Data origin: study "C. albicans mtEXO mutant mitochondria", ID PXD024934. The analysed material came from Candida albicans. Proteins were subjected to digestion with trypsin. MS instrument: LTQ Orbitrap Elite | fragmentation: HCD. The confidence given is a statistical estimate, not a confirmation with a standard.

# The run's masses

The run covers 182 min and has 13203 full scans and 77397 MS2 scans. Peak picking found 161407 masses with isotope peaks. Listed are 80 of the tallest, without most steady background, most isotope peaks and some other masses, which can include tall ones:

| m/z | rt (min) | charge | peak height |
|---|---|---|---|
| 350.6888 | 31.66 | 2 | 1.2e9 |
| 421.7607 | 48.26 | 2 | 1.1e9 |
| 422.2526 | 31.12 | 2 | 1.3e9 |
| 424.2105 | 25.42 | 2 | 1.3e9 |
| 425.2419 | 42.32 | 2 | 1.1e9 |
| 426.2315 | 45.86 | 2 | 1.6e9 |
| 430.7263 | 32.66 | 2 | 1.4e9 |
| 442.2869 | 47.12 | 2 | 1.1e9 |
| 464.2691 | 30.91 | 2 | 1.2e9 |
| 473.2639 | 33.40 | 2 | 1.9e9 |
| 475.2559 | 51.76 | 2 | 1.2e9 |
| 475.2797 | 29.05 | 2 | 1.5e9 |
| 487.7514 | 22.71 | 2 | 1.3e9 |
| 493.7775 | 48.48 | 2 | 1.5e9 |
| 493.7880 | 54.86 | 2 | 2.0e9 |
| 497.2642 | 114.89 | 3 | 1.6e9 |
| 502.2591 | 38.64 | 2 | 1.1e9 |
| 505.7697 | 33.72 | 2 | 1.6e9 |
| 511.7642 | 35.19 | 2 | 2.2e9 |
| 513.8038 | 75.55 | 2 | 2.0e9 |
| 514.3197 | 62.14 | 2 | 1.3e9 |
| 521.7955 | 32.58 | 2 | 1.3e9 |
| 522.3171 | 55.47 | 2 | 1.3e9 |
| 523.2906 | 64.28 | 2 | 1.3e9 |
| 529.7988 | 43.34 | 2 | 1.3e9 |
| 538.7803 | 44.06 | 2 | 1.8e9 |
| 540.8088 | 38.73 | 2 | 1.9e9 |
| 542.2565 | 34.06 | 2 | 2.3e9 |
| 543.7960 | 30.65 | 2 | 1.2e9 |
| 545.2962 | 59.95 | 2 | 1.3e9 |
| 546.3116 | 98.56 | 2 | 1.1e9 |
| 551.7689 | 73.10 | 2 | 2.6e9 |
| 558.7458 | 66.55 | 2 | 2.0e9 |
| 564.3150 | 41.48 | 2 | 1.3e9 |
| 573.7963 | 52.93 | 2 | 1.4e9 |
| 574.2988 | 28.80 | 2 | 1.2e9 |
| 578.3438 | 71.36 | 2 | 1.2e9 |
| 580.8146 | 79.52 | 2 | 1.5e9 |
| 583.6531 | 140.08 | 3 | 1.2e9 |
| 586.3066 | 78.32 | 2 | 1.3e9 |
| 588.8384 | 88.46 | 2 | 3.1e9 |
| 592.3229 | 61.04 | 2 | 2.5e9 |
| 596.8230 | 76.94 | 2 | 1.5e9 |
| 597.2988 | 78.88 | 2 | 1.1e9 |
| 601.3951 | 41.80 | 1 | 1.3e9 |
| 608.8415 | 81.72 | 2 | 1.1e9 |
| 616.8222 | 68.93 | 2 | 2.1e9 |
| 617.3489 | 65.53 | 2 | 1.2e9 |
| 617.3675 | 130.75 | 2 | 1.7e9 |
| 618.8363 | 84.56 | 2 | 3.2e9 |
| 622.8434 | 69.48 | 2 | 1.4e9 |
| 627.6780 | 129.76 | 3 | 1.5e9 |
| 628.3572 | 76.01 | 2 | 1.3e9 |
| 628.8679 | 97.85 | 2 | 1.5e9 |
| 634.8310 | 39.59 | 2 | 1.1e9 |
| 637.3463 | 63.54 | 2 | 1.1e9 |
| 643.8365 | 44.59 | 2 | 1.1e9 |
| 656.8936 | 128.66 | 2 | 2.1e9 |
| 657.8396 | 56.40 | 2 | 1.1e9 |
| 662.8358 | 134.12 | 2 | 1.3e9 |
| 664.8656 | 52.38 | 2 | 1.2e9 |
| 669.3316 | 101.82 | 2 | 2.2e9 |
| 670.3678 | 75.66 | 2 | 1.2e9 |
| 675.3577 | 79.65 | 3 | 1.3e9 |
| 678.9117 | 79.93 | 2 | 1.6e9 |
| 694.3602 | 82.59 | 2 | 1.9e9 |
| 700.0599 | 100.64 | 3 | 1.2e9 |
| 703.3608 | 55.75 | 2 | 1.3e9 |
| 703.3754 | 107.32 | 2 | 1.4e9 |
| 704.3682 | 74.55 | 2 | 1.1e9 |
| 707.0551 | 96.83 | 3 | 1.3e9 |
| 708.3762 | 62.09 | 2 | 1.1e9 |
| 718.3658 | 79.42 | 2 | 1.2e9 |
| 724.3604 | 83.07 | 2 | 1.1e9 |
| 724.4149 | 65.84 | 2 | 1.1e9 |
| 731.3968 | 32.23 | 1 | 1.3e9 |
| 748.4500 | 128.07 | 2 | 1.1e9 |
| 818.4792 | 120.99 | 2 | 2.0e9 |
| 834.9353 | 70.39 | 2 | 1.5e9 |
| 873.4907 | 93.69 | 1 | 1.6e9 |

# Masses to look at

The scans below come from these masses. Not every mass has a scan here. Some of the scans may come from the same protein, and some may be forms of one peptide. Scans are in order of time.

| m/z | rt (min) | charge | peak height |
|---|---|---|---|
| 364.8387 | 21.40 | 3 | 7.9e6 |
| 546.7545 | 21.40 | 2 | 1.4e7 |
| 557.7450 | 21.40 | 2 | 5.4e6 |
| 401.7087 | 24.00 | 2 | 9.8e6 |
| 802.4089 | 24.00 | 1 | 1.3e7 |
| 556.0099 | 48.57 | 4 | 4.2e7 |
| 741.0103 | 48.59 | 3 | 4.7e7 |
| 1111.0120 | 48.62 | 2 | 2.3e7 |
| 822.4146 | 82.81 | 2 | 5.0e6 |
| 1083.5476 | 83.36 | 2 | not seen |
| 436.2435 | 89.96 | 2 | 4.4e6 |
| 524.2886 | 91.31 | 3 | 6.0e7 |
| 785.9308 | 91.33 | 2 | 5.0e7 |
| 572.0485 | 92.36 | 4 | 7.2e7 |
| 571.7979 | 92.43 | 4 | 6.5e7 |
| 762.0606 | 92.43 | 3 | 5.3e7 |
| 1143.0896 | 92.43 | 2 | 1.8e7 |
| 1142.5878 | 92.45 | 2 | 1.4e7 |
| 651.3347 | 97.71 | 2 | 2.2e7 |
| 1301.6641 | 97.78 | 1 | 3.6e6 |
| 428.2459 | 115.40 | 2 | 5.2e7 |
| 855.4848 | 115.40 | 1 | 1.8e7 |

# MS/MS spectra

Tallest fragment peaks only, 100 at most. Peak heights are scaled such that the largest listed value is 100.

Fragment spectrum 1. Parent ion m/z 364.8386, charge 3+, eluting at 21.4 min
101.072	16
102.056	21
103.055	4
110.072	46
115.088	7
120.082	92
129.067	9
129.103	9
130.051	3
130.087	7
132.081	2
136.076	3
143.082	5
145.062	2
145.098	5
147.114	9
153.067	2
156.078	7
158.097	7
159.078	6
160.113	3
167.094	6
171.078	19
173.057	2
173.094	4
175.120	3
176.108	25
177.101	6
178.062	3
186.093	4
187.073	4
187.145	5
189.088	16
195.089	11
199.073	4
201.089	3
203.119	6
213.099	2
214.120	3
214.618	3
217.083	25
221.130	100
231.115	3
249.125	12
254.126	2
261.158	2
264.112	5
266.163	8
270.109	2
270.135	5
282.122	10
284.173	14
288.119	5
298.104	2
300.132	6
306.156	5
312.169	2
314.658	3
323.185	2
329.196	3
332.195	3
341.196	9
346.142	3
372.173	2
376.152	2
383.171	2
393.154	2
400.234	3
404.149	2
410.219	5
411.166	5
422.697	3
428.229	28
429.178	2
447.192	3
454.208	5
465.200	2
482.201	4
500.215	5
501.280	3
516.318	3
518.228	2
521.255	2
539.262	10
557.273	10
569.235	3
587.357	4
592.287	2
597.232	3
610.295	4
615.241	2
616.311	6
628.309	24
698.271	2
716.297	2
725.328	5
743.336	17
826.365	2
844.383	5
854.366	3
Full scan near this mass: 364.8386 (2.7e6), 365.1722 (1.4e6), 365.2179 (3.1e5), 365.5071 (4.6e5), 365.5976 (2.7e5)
Fragment assignments: 147.114 = y1 | 284.173 = y2 | 341.196 = y3 | 428.229 = y4 | 214.618 = y4^2+ | 557.273 = y5 | 628.309 = y6 | 314.658 = y6^2+ | 743.336 = y7 | 372.173 = y7^2+ | 844.383 = y8 | 422.697 = y8^2+ | 249.125 = b2 | 465.200 = b4 | 129.103 = y1-18 | 130.087 = y1-17 | 266.163 = y2-18 | 323.185 = y3-18 | 410.219 = y4-18 | 539.262 = y5-18 | 270.135 = y5-18^2+ | 610.295 = y6-18 | 725.328 = y7-18 | 231.115 = b2-18 | 447.192 = b4-18 | 518.228 = b5-18 | 221.130 = a2 | 145.062 = internal SG | 159.078 = internal DA-28 | 167.094 = internal GH-28 | 173.094 = internal AE-28 | 187.073 = internal DA | 189.088 = internal TD-28 | 195.089 = internal GH | 199.073 = internal TD-18 | 201.089 = internal AE | 217.083 = internal TD | 264.112 = internal SGH-18 | 270.109 = internal TDA-18 | 282.122 = internal SGH | 288.119 = internal TDA | 411.166 = internal ESGH | 102.056 = Imm-E | 110.072 = Imm-H | 120.082 = Imm-F
Shortlist:
- TFTDAESGHK [0.99]

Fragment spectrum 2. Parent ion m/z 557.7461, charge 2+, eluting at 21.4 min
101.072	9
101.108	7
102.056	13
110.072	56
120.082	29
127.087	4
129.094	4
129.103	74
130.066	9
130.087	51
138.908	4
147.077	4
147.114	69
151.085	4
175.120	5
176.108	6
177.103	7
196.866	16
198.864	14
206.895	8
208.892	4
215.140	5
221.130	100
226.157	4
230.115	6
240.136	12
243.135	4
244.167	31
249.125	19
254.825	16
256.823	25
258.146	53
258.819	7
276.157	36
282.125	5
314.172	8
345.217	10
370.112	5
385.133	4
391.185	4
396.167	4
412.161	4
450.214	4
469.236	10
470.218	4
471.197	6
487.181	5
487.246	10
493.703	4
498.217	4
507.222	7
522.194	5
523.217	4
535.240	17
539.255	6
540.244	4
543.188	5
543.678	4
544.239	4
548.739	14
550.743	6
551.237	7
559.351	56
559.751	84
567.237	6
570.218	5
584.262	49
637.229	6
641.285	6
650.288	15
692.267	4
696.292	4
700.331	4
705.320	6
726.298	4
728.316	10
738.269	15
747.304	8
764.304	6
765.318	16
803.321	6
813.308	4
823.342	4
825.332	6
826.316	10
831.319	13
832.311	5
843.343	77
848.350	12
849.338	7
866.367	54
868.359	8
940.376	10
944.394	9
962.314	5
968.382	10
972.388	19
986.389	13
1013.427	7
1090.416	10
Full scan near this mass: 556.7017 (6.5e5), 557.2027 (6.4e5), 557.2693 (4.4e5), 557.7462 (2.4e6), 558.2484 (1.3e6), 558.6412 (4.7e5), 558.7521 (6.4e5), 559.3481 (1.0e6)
Against scan 1, this peptide measures about 21.98 Da heavier. The peaks in common include scan 1's b2 and y1. Shifted by that mass: scan 1's y6 to 650.288, y7 to 765.318, y8 to 866.367.
Fragment assignments: 147.114 = y1 | 650.288 = y6 | 765.318 = y7 | 866.367 = y8 | 1013.427 = y9 | 507.222 = y9^2+ | 249.125 = b2 | 831.319 = b8 | 968.382 = b9 | 129.103 = y1-18 | 130.087 = y1-17 | 747.304 = y7-18 | 848.350 = y8-18 | 849.338 = y8-17 | 498.217 = y9-18^2+ | 813.308 = b8-18 | 221.130 = a2 | 803.321 = a8 | 548.739 = precursor-18^2+ | 101.108 = Imm-K | 110.072 = Imm-H | 120.082 = Imm-F
Shortlist:
- TFTDAESGHK + a sodium ion in place of a proton (+21.982 Da) (site open) [0.90]

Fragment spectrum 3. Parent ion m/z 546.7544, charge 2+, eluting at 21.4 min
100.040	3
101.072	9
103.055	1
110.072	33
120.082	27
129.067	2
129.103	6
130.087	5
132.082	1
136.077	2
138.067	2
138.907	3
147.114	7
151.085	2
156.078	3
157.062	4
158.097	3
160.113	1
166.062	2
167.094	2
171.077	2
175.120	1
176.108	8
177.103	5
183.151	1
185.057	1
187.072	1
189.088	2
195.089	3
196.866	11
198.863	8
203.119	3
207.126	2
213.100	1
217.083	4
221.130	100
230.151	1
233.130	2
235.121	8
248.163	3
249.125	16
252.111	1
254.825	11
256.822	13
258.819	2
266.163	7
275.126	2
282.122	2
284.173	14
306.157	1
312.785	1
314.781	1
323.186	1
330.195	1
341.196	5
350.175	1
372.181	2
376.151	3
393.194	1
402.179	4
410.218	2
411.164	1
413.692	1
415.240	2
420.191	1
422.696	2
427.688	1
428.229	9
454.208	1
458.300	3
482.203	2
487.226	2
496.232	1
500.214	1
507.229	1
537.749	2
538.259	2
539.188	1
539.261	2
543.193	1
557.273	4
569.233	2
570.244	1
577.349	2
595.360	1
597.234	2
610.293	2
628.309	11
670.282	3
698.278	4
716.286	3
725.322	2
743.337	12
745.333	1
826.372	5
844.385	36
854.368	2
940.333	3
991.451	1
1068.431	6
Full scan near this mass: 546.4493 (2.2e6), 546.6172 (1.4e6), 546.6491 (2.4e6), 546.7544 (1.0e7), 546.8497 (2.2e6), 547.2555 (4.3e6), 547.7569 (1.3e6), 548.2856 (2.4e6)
Same neutral mass as scan 1, at another charge and at about the same time. Recurring here: that scan's y2, y3, y4, y5, y6, y7, y8 and y8^2+.
Fragment assignments: 147.114 = y1 | 284.173 = y2 | 341.196 = y3 | 428.229 = y4 | 557.273 = y5 | 628.309 = y6 | 743.337 = y7 | 844.385 = y8 | 422.696 = y8^2+ | 991.451 = y9 | 496.232 = y9^2+ | 249.125 = b2 | 350.175 = b3 | 129.103 = y1-18 | 130.087 = y1-17 | 266.163 = y2-18 | 323.186 = y3-18 | 410.218 = y4-18 | 539.261 = y5-18 | 610.293 = y6-18 | 725.322 = y7-18 | 826.372 = y8-18 | 413.692 = y8-18^2+ | 487.226 = y9-18^2+ | 221.130 = a2 | 537.749 = precursor-18^2+ | 167.094 = internal GH-28 | 187.072 = internal DA | 189.088 = internal TD-28 | 195.089 = internal GH | 217.083 = internal TD | 282.122 = internal SGH | 411.164 = internal ESGH | 110.072 = Imm-H | 120.082 = Imm-F
Shortlist:
- TFTDAESGHK [0.99]

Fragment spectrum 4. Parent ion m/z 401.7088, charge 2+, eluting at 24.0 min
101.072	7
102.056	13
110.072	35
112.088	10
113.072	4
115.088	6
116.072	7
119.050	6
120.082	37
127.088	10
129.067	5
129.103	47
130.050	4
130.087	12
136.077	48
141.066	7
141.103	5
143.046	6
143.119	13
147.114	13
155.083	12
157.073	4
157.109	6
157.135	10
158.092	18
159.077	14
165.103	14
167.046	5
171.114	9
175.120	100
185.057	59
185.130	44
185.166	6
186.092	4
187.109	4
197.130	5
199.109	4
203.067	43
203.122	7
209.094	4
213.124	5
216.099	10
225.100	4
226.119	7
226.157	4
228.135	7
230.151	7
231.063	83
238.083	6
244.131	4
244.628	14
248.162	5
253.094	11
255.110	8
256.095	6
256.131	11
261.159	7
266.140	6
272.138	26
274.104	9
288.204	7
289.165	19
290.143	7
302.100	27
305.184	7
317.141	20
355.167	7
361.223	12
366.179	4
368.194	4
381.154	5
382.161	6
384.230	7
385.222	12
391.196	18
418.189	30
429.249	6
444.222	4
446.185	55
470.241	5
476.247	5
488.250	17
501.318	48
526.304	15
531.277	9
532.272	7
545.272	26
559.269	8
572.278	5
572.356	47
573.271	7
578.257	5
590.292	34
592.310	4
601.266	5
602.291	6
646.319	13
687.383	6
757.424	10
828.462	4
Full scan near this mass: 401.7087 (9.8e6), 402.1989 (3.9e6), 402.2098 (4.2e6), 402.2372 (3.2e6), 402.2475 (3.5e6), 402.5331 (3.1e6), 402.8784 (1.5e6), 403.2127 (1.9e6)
Fragment assignments: 175.120 = y1 | 289.165 = y2 | 501.318 = y4 | 572.356 = y5 | 687.383 = y6 | 231.063 = b2 | 302.100 = b3 | 157.109 = y1-18 | 158.092 = y1-17 | 272.138 = y2-17 | 385.222 = y3-17 | 203.067 = a2 | 274.104 = a3 | 112.088 = Imm-R-17
Shortlist:
- DDAVINR [0.95]

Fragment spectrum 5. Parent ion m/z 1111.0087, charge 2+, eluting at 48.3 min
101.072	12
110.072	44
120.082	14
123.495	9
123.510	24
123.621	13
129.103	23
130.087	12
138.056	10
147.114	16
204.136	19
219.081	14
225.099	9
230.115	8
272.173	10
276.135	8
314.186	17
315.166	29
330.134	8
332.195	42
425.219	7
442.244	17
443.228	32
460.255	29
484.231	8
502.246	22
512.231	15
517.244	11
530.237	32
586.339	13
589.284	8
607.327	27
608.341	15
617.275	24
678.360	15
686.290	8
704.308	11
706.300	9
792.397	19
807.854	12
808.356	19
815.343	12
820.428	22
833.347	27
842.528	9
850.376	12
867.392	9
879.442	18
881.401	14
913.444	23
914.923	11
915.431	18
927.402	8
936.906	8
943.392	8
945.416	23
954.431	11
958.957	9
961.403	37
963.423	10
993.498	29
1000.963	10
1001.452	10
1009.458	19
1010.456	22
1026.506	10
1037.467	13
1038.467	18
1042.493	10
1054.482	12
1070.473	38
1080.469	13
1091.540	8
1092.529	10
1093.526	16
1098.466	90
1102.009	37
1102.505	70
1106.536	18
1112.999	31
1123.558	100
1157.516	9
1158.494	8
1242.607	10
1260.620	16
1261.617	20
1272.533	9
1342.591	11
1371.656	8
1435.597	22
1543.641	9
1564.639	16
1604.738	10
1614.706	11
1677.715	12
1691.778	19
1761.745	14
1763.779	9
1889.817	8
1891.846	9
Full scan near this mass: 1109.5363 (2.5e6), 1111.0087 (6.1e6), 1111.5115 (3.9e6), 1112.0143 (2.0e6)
Fragment assignments: 147.114 = y1 | 204.136 = y2 | 332.195 = y3 | 460.255 = y4 | 607.327 = y5 | 678.360 = y6 | 792.397 = y7 | 879.442 = y8 | 1026.506 = y9 | 1123.558 = y10 | 1260.620 = y11 | 1604.738 = y14 | 1691.778 = y15 | 914.923 = y16^2+ | 1037.467 = y19^2+ | 530.237 = b5 | 617.275 = b6 | 704.308 = b7 | 833.347 = b8 | 961.403 = b9 | 1098.466 = b10 | 1342.591 = b12 | 1543.641 = b14 | 1614.706 = b15 | 807.854 = b15^2+ | 1761.745 = b16 | 881.401 = b16^2+ | 1889.817 = b17 | 945.416 = b17^2+ | 1009.458 = b18^2+ | 129.103 = y1-18 | 130.087 = y1-17 | 314.186 = y3-18 | 315.166 = y3-17 | 442.244 = y4-18 | 443.228 = y4-17 | 1106.536 = y10-17 | 1242.607 = y11-18 | 1371.656 = y12-17 | 512.231 = b5-18 | 686.290 = b7-18 | 815.343 = b8-18 | 943.392 = b9-18 | 1080.469 = b10-18 | 706.300 = b13-18^2+ | 936.906 = b17-17^2+ | 502.246 = a5 | 1070.473 = a10 | 1102.009 = precursor-18^2+ | 1102.505 = precursor-17^2+ | 225.099 = internal SH | 276.135 = internal FQ | 517.244 = internal PFSNA | 101.072 = Imm-Q | 110.072 = Imm-H | 120.082 = Imm-F | 808.356 = b15^2+ isotope | 915.431 = y16^2+ isotope | 1261.617 = y11 isotope
Shortlist:
- FGTSHSSEQHPFSNAFQQGK [0.99]

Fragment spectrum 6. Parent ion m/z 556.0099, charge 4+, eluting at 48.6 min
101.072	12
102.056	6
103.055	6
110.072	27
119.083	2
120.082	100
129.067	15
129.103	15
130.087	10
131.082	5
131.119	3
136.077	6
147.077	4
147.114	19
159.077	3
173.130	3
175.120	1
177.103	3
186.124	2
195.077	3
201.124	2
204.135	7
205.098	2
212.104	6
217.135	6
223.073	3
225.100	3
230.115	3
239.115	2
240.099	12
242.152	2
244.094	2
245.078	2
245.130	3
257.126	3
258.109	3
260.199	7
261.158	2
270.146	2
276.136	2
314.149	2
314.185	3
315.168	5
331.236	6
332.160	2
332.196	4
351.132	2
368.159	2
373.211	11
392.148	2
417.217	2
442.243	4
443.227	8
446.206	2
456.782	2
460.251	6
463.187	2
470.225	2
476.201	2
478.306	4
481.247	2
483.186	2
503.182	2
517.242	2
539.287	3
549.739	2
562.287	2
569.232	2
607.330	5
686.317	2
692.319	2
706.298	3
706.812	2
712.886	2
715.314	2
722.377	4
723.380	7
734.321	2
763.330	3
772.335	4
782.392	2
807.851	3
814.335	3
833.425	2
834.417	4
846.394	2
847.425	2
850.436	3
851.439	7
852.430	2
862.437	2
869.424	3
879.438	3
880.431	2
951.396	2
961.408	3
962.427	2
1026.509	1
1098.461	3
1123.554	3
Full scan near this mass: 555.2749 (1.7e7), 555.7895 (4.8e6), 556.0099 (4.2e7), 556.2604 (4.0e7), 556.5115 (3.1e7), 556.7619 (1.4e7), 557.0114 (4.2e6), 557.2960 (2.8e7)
The same neutral mass as scan 5, at another charge and at about the same time. Recurring here: scan 5's y1, y2, y3, y4, y5, y8, y9 and y10.
Fragment assignments: 147.114 = y1 | 204.135 = y2 | 332.196 = y3 | 460.251 = y4 | 607.330 = y5 | 879.438 = y8 | 1026.509 = y9 | 1123.554 = y10 | 562.287 = y10^2+ | 846.394 = y15^2+ | 205.098 = b2 | 961.408 = b9 | 1098.461 = b10 | 549.739 = b10^2+ | 715.314 = b13^2+ | 772.335 = b14^2+ | 807.851 = b15^2+ | 692.319 = b19^3+ | 129.103 = y1-18 | 130.087 = y1-17 | 186.124 = y2-18 | 314.185 = y3-18 | 315.168 = y3-17 | 442.243 = y4-18 | 443.227 = y4-17 | 706.298 = b13-18^2+ | 706.812 = b13-17^2+ | 763.330 = b14-18^2+ | 177.103 = a2 | 131.082 = internal GT-28 | 159.077 = internal GT | 217.135 = internal PF-28 | 225.100 = internal SH | 230.115 = internal EQ-28 | 240.099 = internal EQ-18 | 245.130 = internal PF | 257.126 = internal QQ | 258.109 = internal EQ | 276.136 = internal FQ | 314.149 = internal QQG | 332.160 = internal PFS | 446.206 = internal PFSN | 517.242 = internal PFSNA | 101.072 = Imm-Q | 102.056 = Imm-E | 110.072 = Imm-H | 120.082 = Imm-F
Shortlist:
- FGTSHSSEQHPFSNAFQQGK [0.99]

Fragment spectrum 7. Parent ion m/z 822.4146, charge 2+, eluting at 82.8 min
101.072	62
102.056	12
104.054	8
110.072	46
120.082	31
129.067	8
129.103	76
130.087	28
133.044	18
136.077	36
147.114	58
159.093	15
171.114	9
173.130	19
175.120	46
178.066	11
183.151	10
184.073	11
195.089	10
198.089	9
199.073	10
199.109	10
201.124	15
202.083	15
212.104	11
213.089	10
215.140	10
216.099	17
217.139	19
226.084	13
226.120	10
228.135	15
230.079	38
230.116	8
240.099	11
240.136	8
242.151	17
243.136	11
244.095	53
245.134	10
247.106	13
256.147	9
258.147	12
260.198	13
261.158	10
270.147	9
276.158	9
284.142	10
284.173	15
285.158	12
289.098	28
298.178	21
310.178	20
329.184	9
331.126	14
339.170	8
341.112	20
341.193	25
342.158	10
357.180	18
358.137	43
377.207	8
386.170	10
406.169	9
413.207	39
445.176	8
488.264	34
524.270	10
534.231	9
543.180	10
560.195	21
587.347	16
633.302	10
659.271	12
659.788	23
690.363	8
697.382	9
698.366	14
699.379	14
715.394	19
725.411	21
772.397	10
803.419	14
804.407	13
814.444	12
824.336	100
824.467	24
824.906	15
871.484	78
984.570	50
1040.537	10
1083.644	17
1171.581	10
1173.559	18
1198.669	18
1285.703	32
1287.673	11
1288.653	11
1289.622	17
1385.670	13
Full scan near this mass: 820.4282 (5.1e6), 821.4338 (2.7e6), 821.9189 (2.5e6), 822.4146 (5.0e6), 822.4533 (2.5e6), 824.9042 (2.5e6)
Fragment assignments: 147.114 = y1 | 284.173 = y2 | 341.193 = y3 | 488.264 = y4 | 715.394 = y6 | 871.484 = y8 | 984.570 = y9 | 1083.644 = y10 | 1198.669 = y11 | 1285.703 = y12 | 230.079 = b2 | 358.137 = b3 | 445.176 = b4 | 560.195 = b5 | 659.271 = b6 | 129.103 = y1-18 | 130.087 = y1-17 | 698.366 = y6-17 | 341.112 = b3-17 | 543.180 = b5-17 | 202.083 = a2 | 285.158 = internal GVQ | 331.126 = internal DQS | 342.158 = internal FGH | 101.072 = Imm-Q | 110.072 = Imm-H | 120.082 = Imm-F
Shortlist:
- NDQSDVLGVQVFGHK at M+1 [0.99]

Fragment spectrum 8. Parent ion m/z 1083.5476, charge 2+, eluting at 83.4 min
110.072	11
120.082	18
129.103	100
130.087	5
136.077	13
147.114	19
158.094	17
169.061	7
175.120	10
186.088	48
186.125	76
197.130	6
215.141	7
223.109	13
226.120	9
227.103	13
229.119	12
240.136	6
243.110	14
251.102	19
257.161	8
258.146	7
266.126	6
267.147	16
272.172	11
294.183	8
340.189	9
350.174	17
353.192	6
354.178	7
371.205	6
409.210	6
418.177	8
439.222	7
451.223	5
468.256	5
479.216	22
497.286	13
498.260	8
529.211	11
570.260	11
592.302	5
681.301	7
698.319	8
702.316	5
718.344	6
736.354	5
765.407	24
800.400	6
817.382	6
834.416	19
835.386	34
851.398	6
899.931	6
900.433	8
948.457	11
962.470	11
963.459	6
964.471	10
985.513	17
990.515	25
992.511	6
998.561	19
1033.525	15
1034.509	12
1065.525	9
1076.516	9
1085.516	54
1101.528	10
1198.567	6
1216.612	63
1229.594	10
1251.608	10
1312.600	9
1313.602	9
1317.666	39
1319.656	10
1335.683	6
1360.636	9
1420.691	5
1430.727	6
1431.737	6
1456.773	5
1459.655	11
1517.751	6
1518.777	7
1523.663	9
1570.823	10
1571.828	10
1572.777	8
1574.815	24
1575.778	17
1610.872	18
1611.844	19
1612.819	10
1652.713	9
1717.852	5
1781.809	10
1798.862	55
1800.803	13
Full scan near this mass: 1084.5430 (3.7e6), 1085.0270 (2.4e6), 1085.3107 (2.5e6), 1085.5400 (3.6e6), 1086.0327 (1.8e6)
Fragment assignments: 175.120 = y1 | 272.172 = y2 | 497.286 = y4 | 765.407 = y7 | 990.515 = y9 | 1216.612 = y11 | 1317.666 = y12 | 1430.727 = y13 | 1517.751 = y14 | 1574.815 = y15 | 251.102 = b2 | 350.174 = b3 | 479.216 = b4 | 592.302 = b5 | 736.354 = b7 | 158.094 = y1-17 | 718.344 = b7-18 | 223.109 = a2 | 451.223 = a4 | 240.136 = internal IGS-18 | 258.146 = internal IGS | 136.077 = Imm-Y | 1431.737 = y13 isotope
Shortlist:
- SYVEIGSITPEPQPGNPQPR [0.99]

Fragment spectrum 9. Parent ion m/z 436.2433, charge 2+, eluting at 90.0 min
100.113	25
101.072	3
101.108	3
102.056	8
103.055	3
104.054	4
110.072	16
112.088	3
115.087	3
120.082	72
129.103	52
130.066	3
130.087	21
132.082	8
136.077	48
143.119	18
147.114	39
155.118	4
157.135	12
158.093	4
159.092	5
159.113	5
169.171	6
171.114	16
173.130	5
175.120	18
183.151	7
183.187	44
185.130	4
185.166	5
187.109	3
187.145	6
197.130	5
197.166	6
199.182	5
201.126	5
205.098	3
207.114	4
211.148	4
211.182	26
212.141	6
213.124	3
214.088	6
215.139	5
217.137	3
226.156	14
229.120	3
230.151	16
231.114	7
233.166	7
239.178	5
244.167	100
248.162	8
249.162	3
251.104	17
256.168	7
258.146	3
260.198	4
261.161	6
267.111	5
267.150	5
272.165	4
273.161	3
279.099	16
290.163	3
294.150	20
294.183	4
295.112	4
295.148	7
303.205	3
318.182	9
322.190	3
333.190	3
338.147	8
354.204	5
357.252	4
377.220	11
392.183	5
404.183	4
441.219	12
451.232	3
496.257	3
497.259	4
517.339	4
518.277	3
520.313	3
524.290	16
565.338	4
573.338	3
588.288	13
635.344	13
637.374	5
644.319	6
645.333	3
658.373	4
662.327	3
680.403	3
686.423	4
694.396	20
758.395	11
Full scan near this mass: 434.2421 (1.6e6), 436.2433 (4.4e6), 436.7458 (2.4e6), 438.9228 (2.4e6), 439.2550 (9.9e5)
Fragment assignments: 147.114 = y1 | 294.150 = y2 | 441.219 = y3 | 588.288 = y4 | 758.395 = y6 | 171.114 = b2 | 129.103 = y1-18 | 130.087 = y1-17 | 230.151 = y2-64 | 377.220 = y3-64 | 524.290 = y4-64 | 637.374 = y5-64 | 694.396 = y6-64 | 143.119 = a2 | 318.182 = internal GIF | 101.108 = Imm-K | 104.054 = Imm-M | 120.082 = Imm-F
Shortlist:
- LGIFFM(ox)K [0.99]

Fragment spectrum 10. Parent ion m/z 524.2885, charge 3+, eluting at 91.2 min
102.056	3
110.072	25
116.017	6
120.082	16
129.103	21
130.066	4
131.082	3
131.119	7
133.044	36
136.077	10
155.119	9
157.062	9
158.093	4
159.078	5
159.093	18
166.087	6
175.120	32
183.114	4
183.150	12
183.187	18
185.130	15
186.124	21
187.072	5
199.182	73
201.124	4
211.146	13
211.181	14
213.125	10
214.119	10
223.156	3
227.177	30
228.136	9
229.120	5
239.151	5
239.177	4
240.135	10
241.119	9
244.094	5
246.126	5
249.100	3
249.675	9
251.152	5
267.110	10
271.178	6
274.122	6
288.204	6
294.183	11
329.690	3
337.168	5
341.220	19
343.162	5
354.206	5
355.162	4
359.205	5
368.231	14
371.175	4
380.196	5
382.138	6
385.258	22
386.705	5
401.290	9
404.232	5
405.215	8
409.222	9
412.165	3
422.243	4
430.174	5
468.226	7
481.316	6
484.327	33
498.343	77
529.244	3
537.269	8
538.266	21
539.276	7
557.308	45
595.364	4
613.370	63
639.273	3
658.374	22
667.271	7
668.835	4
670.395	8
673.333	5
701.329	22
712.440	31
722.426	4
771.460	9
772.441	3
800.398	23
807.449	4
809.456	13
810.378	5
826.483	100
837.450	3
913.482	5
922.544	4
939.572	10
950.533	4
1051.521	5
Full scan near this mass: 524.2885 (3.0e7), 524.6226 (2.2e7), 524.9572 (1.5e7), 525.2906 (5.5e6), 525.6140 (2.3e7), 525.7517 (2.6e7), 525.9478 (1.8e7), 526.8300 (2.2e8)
Fragment assignments: 175.120 = y1 | 288.204 = y2 | 401.290 = y3 | 498.343 = y4 | 249.675 = y4^2+ | 658.374 = y5 | 329.690 = y5^2+ | 771.460 = y6 | 159.078 = b2 | 409.222 = b4 | 538.266 = b5 | 701.329 = b6 | 800.398 = b7 | 913.482 = b8 | 158.093 = y1-17 | 271.178 = y2-17 | 481.316 = y4-17 | 131.082 = a2 | 673.333 = a6 | 371.175 = internal LC(cam)P | 380.196 = internal IHE | 412.165 = internal HEY-18 | 430.174 = internal HEY | 529.244 = internal HEYV | 102.056 = Imm-E | 110.072 = Imm-H | 133.044 = Imm-C(cam) | 136.077 = Imm-Y
Shortlist:
- SAIHEYVLC(cam)PLIR [0.99]

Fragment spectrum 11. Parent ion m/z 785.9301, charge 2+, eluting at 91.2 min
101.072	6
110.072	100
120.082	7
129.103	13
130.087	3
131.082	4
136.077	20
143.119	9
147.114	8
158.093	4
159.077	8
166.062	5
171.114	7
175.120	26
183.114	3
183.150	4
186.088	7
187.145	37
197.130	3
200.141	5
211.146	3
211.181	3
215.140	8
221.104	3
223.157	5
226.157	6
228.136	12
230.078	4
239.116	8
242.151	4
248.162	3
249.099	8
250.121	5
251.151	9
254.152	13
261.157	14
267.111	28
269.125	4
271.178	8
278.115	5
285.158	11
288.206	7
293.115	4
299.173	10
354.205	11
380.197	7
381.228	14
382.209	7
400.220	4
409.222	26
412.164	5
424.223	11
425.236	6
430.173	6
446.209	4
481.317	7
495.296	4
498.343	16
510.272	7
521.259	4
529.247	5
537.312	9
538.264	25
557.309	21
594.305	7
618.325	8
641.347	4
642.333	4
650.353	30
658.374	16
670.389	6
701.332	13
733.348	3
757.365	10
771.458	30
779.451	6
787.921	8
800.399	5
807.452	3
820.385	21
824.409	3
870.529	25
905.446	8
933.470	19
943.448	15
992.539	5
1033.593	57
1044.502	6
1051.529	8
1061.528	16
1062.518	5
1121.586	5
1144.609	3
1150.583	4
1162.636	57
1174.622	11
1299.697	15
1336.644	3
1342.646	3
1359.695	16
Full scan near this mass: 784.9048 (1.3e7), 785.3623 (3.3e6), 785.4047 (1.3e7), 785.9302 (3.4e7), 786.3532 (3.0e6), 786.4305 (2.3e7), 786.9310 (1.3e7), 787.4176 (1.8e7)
Same neutral mass as scan 10, at another charge and at about the same time. Shared peaks include that scan's b5, b6, b7, y1, y2, y4, y5 and y6.
Fragment assignments: 175.120 = y1 | 288.206 = y2 | 498.343 = y4 | 658.374 = y5 | 771.458 = y6 | 870.529 = y7 | 1033.593 = y8 | 1162.636 = y9 | 1299.697 = y10 | 650.353 = y10^2+ | 159.077 = b2 | 409.222 = b4 | 538.264 = b5 | 701.332 = b6 | 800.399 = b7 | 642.333 = b11^2+ | 158.093 = y1-17 | 271.178 = y2-17 | 481.317 = y4-17 | 641.347 = y5-17 | 254.152 = b3-18 | 131.082 = a2 | 381.228 = a4 | 510.272 = a5 | 183.150 = internal PL-28 | 211.146 = internal PL | 223.157 = internal IH-28 | 239.116 = internal HE-28 | 249.099 = internal HE-18 | 251.151 = internal IH | 267.111 = internal HE | 293.115 = internal EY | 380.197 = internal IHE | 412.164 = internal HEY-18 | 430.173 = internal HEY | 529.247 = internal HEYV | 110.072 = Imm-H | 136.077 = Imm-Y
Shortlist:
- SAIHEYVLC(cam)PLIR [0.99]

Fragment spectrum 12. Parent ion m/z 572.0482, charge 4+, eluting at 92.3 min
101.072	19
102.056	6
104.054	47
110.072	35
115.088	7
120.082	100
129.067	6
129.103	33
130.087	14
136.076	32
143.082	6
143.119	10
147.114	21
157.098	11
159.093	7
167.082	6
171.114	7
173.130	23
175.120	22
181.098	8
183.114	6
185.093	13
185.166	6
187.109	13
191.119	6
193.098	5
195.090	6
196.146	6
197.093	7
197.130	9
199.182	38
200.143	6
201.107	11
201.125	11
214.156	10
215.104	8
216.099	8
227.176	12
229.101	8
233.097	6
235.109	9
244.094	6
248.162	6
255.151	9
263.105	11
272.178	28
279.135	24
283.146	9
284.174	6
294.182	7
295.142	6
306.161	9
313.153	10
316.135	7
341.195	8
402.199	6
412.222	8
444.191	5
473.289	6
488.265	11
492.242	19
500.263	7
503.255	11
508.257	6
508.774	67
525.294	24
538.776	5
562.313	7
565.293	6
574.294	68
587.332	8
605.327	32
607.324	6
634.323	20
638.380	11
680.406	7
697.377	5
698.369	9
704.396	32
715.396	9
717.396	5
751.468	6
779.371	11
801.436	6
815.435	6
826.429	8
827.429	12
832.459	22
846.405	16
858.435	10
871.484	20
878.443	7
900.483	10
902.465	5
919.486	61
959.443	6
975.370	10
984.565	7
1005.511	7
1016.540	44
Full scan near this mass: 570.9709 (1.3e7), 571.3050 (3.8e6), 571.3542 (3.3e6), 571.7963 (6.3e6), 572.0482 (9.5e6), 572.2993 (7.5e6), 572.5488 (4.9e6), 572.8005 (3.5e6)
Fragment assignments: 147.114 = y1 | 284.174 = y2 | 341.195 = y3 | 488.265 = y4 | 587.332 = y5 | 715.396 = y6 | 871.484 = y8 | 984.565 = y9 | 227.176 = b2 | 129.103 = y1-18 | 130.087 = y1-17 | 698.369 = y6-17 | 199.182 = a2 | 101.072 = Imm-Q | 110.072 = Imm-H | 120.082 = Imm-F
Shortlist:
- LLDDGKNDQSDVLGVQVFGHK at M+1 [0.90]

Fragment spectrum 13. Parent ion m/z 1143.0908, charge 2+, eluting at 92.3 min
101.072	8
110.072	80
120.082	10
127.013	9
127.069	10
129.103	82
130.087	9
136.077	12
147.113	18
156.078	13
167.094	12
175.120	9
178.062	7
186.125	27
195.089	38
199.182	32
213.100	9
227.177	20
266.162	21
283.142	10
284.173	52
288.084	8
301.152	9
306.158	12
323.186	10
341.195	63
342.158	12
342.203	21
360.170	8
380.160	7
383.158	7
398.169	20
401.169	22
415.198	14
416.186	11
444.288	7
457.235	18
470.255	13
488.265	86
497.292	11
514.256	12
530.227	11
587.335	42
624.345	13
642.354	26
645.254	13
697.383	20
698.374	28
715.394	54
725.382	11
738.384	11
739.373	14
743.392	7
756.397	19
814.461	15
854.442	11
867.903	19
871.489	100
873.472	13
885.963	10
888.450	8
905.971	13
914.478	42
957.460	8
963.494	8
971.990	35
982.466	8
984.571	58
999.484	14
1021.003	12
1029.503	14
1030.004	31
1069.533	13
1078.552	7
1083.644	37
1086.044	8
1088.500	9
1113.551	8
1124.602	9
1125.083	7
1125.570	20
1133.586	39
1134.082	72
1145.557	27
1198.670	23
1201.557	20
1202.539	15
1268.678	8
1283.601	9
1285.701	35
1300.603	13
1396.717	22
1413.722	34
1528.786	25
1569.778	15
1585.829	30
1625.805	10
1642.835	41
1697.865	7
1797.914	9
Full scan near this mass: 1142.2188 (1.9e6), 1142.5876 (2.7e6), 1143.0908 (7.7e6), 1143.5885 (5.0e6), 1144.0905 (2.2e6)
Fragment assignments: 147.113 = y1 | 284.173 = y2 | 341.195 = y3 | 488.265 = y4 | 587.335 = y5 | 715.394 = y6 | 814.461 = y7 | 871.489 = y8 | 984.571 = y9 | 1083.644 = y10 | 1198.670 = y11 | 1285.701 = y12 | 1528.786 = y14 | 1642.835 = y15 | 885.963 = y16^2+ | 914.478 = y17^2+ | 971.990 = y18^2+ | 1029.503 = y19^2+ | 1086.044 = y20^2+ | 227.177 = b2 | 342.203 = b3 | 457.235 = b4 | 514.256 = b5 | 642.354 = b6 | 756.397 = b7 | 999.484 = b9 | 1201.557 = b11 | 1300.603 = b12 | 1413.722 = b13 | 1569.778 = b15 | 1697.865 = b16 | 1069.533 = b20^2+ | 129.103 = y1-18 | 130.087 = y1-17 | 266.162 = y2-18 | 323.186 = y3-18 | 470.255 = y4-18 | 698.374 = y6-17 | 854.442 = y8-17 | 1268.678 = y12-17 | 1396.717 = y13-17 | 1625.805 = y15-17 | 905.971 = y17-17^2+ | 1021.003 = y19-17^2+ | 624.345 = b6-18 | 738.384 = b7-18 | 739.373 = b7-17 | 982.466 = b9-17 | 1283.601 = b12-17 | 963.494 = b18-18^2+ | 199.182 = a2 | 1133.586 = precursor-18^2+ | 1134.082 = precursor-17^2+ | 167.094 = internal GH-28 | 186.125 = internal GK | 195.089 = internal GH | 288.084 = internal DDG | 301.152 = internal DGK | 342.158 = internal FGH | 401.169 = internal LDDG | 415.198 = internal DGKN | 101.072 = Imm-Q | 110.072 = Imm-H | 120.082 = Imm-F | 1030.004 = y19^2+ isotope
Shortlist:
- LLDDGKNDQSDVLGVQVFGHK at M+1 [0.99]

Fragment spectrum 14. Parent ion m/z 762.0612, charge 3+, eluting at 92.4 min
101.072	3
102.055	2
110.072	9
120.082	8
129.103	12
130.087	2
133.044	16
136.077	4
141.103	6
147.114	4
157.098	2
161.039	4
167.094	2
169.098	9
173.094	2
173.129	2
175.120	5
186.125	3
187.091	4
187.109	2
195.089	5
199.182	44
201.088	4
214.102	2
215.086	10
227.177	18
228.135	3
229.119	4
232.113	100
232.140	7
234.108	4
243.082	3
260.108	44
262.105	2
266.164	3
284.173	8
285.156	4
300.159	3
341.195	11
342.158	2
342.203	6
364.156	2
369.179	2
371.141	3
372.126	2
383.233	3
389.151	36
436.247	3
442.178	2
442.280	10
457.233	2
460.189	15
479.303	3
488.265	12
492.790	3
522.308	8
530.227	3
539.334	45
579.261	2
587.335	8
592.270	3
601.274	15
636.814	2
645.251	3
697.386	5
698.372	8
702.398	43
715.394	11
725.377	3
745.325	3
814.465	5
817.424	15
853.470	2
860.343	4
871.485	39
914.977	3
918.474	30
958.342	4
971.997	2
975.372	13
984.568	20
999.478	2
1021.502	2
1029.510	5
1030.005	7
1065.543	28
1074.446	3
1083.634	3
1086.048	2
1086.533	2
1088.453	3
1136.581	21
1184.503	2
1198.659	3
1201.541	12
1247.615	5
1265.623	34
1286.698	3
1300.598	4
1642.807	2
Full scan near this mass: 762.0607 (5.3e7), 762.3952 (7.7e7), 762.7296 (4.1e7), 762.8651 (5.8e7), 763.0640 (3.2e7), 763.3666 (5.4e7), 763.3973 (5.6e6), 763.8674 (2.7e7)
Fragment assignments: 147.114 = y1 | 284.173 = y2 | 341.195 = y3 | 488.265 = y4 | 587.335 = y5 | 715.394 = y6 | 814.465 = y7 | 871.485 = y8 | 436.247 = y8^2+ | 984.568 = y9 | 492.790 = y9^2+ | 1083.634 = y10 | 1198.659 = y11 | 971.997 = y18^2+ | 1029.510 = y19^2+ | 1086.048 = y20^2+ | 227.177 = b2 | 342.203 = b3 | 457.233 = b4 | 999.478 = b9 | 1201.541 = b11 | 601.274 = b11^2+ | 1300.598 = b12 | 129.103 = y1-18 | 130.087 = y1-17 | 266.164 = y2-18 | 698.372 = y6-17 | 1184.503 = b11-17 | 592.270 = b11-18^2+ | 199.182 = a2 | 285.156 = internal GVQ | 342.158 = internal FGH | 101.072 = Imm-Q | 110.072 = Imm-H | 120.082 = Imm-F | 1030.005 = y19^2+ isotope
Shortlist:
- LLDDGKNDQSDVLGVQVFGHK [0.99]

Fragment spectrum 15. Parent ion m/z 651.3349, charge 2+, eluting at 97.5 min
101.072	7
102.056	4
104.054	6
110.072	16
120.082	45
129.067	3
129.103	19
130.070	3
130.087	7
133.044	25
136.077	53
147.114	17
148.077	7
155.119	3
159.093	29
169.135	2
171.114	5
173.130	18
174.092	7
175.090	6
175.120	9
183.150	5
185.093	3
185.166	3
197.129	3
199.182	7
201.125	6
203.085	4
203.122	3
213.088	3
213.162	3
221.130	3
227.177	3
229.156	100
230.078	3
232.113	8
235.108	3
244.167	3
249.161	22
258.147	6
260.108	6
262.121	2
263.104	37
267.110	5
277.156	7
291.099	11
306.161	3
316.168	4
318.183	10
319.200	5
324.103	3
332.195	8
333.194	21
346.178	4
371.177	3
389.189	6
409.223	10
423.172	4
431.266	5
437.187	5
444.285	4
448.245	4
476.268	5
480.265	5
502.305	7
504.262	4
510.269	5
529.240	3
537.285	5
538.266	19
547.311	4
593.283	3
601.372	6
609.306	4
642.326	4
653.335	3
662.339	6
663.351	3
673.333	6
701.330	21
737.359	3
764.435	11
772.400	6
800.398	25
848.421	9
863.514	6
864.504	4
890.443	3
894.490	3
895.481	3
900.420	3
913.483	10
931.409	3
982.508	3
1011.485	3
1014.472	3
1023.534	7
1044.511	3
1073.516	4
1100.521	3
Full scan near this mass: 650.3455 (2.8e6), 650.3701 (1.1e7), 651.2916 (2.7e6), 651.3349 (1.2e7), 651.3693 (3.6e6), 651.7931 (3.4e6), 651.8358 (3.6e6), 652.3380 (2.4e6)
Relative to scan 10, this peptide measures about 269.19 Da lighter. The peaks in common include that scan's b4, b5, b6, b7 and b8. Moved by the same mass: that scan's y4 to 229.156 (y2 here), y5 to 389.189 (y3 here).
Fragment assignments: 229.156 = y2 | 389.189 = y3 | 409.223 = b4 | 538.266 = b5 | 701.330 = b6 | 800.398 = b7 | 913.483 = b8 | 1073.516 = b9 | 371.177 = y3-18 | 895.481 = b8-18 | 448.245 = b8-18^2+ | 244.167 = a3 | 510.269 = a5 | 673.333 = a6 | 772.400 = a7 | 642.326 = precursor-18^2+ | 529.240 = internal HEYV | 102.056 = Imm-E | 110.072 = Imm-H | 133.044 = Imm-C(cam) | 136.077 = Imm-Y
Shortlist:
- SAIHEYVLC(cam)PL [0.99]

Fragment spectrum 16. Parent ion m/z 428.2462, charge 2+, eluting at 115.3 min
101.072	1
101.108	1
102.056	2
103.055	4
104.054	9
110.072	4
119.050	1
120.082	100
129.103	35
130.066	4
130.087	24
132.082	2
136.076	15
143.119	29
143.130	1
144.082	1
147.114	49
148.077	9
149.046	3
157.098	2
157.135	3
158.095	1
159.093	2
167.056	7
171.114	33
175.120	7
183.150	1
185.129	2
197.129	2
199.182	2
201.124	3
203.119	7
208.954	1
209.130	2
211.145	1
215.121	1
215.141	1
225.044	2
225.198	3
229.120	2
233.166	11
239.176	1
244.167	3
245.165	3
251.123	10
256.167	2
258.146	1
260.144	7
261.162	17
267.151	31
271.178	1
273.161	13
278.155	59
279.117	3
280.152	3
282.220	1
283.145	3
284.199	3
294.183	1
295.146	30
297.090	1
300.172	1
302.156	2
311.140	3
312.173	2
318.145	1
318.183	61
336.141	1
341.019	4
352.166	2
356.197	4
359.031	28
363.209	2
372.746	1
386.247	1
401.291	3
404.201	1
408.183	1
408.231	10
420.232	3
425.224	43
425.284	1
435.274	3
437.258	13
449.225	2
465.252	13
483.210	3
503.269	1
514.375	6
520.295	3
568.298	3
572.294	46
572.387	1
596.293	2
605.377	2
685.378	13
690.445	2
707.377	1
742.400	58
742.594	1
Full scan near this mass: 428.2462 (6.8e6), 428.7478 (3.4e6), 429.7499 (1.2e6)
Against scan 9, the neutral mass is about 15.99 Da lighter. Shared peaks include scan 9's b2 and y1. Shifted by that mass: that scan's y2 to 278.155, y3 to 425.224, y4 to 572.294, y6 to 742.400.
Fragment assignments: 147.114 = y1 | 278.155 = y2 | 425.224 = y3 | 572.294 = y4 | 685.378 = y5 | 742.400 = y6 | 171.114 = b2 | 284.199 = b3 | 129.103 = y1-18 | 130.087 = y1-17 | 260.144 = y2-18 | 143.119 = a2 | 233.166 = internal IF-28 | 251.123 = internal FM-28 | 261.162 = internal IF | 267.151 = internal FF-28 | 279.117 = internal FM | 295.146 = internal FF | 318.183 = internal GIF | 408.231 = internal IFF | 465.252 = internal GIFF | 101.108 = Imm-K | 104.054 = Imm-M | 120.082 = Imm-F
Shortlist:
- LGIFFMK [0.99]

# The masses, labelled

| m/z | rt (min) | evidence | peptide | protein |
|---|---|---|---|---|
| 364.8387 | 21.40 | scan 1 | TFTDAESGHK | URA9 |
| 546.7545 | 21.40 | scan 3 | TFTDAESGHK | URA9 |
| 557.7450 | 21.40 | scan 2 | TFTDAESGHK and a sodium ion in place of a proton (+21.982 Da), position not fixed by the fragments | URA9 |
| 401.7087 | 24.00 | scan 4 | DDAVINR | URA9 |
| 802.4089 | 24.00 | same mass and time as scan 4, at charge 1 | DDAVINR | URA9 |
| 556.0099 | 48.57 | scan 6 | FGTSHSSEQHPFSNAFQQGK | URA9 |
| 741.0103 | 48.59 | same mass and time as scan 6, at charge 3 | FGTSHSSEQHPFSNAFQQGK | URA9 |
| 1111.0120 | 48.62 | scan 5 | FGTSHSSEQHPFSNAFQQGK | URA9 |
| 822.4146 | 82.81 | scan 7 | NDQSDVLGVQVFGHK at M+1 | URA9 |
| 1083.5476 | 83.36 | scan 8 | SYVEIGSITPEPQPGNPQPR | URA9 |
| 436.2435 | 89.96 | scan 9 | LGIFFM(ox)K | URA9 |
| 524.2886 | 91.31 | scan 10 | SAIHEYVLC(cam)PLIR | URA9 |
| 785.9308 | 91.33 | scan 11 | SAIHEYVLC(cam)PLIR | URA9 |
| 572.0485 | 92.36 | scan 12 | LLDDGKNDQSDVLGVQVFGHK at M+1 | URA9 |
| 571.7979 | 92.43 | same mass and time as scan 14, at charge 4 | LLDDGKNDQSDVLGVQVFGHK | URA9 |
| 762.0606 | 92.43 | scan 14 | LLDDGKNDQSDVLGVQVFGHK | URA9 |
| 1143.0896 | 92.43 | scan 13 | LLDDGKNDQSDVLGVQVFGHK at M+1 | URA9 |
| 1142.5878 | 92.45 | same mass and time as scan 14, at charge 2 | LLDDGKNDQSDVLGVQVFGHK | URA9 |
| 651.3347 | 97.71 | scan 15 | SAIHEYVLC(cam)PL | URA9 |
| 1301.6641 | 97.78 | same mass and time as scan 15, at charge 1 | SAIHEYVLC(cam)PL | URA9 |
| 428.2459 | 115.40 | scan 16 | LGIFFMK | URA9 |
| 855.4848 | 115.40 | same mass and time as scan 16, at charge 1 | LGIFFMK | URA9 |

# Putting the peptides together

- Scans 1, 2, 3, 4, 5, 6, 7, 8, 9, 10, 11, 12, 13, 14, 15 and 16: 9 peptides of Dihydroorotate dehydrogenase (quinone), mitochondrial (URA9, Q874I4). These scans cover residues 59-88, 95-115, 142-161, 168-174 and 200-219 of its 444 residues.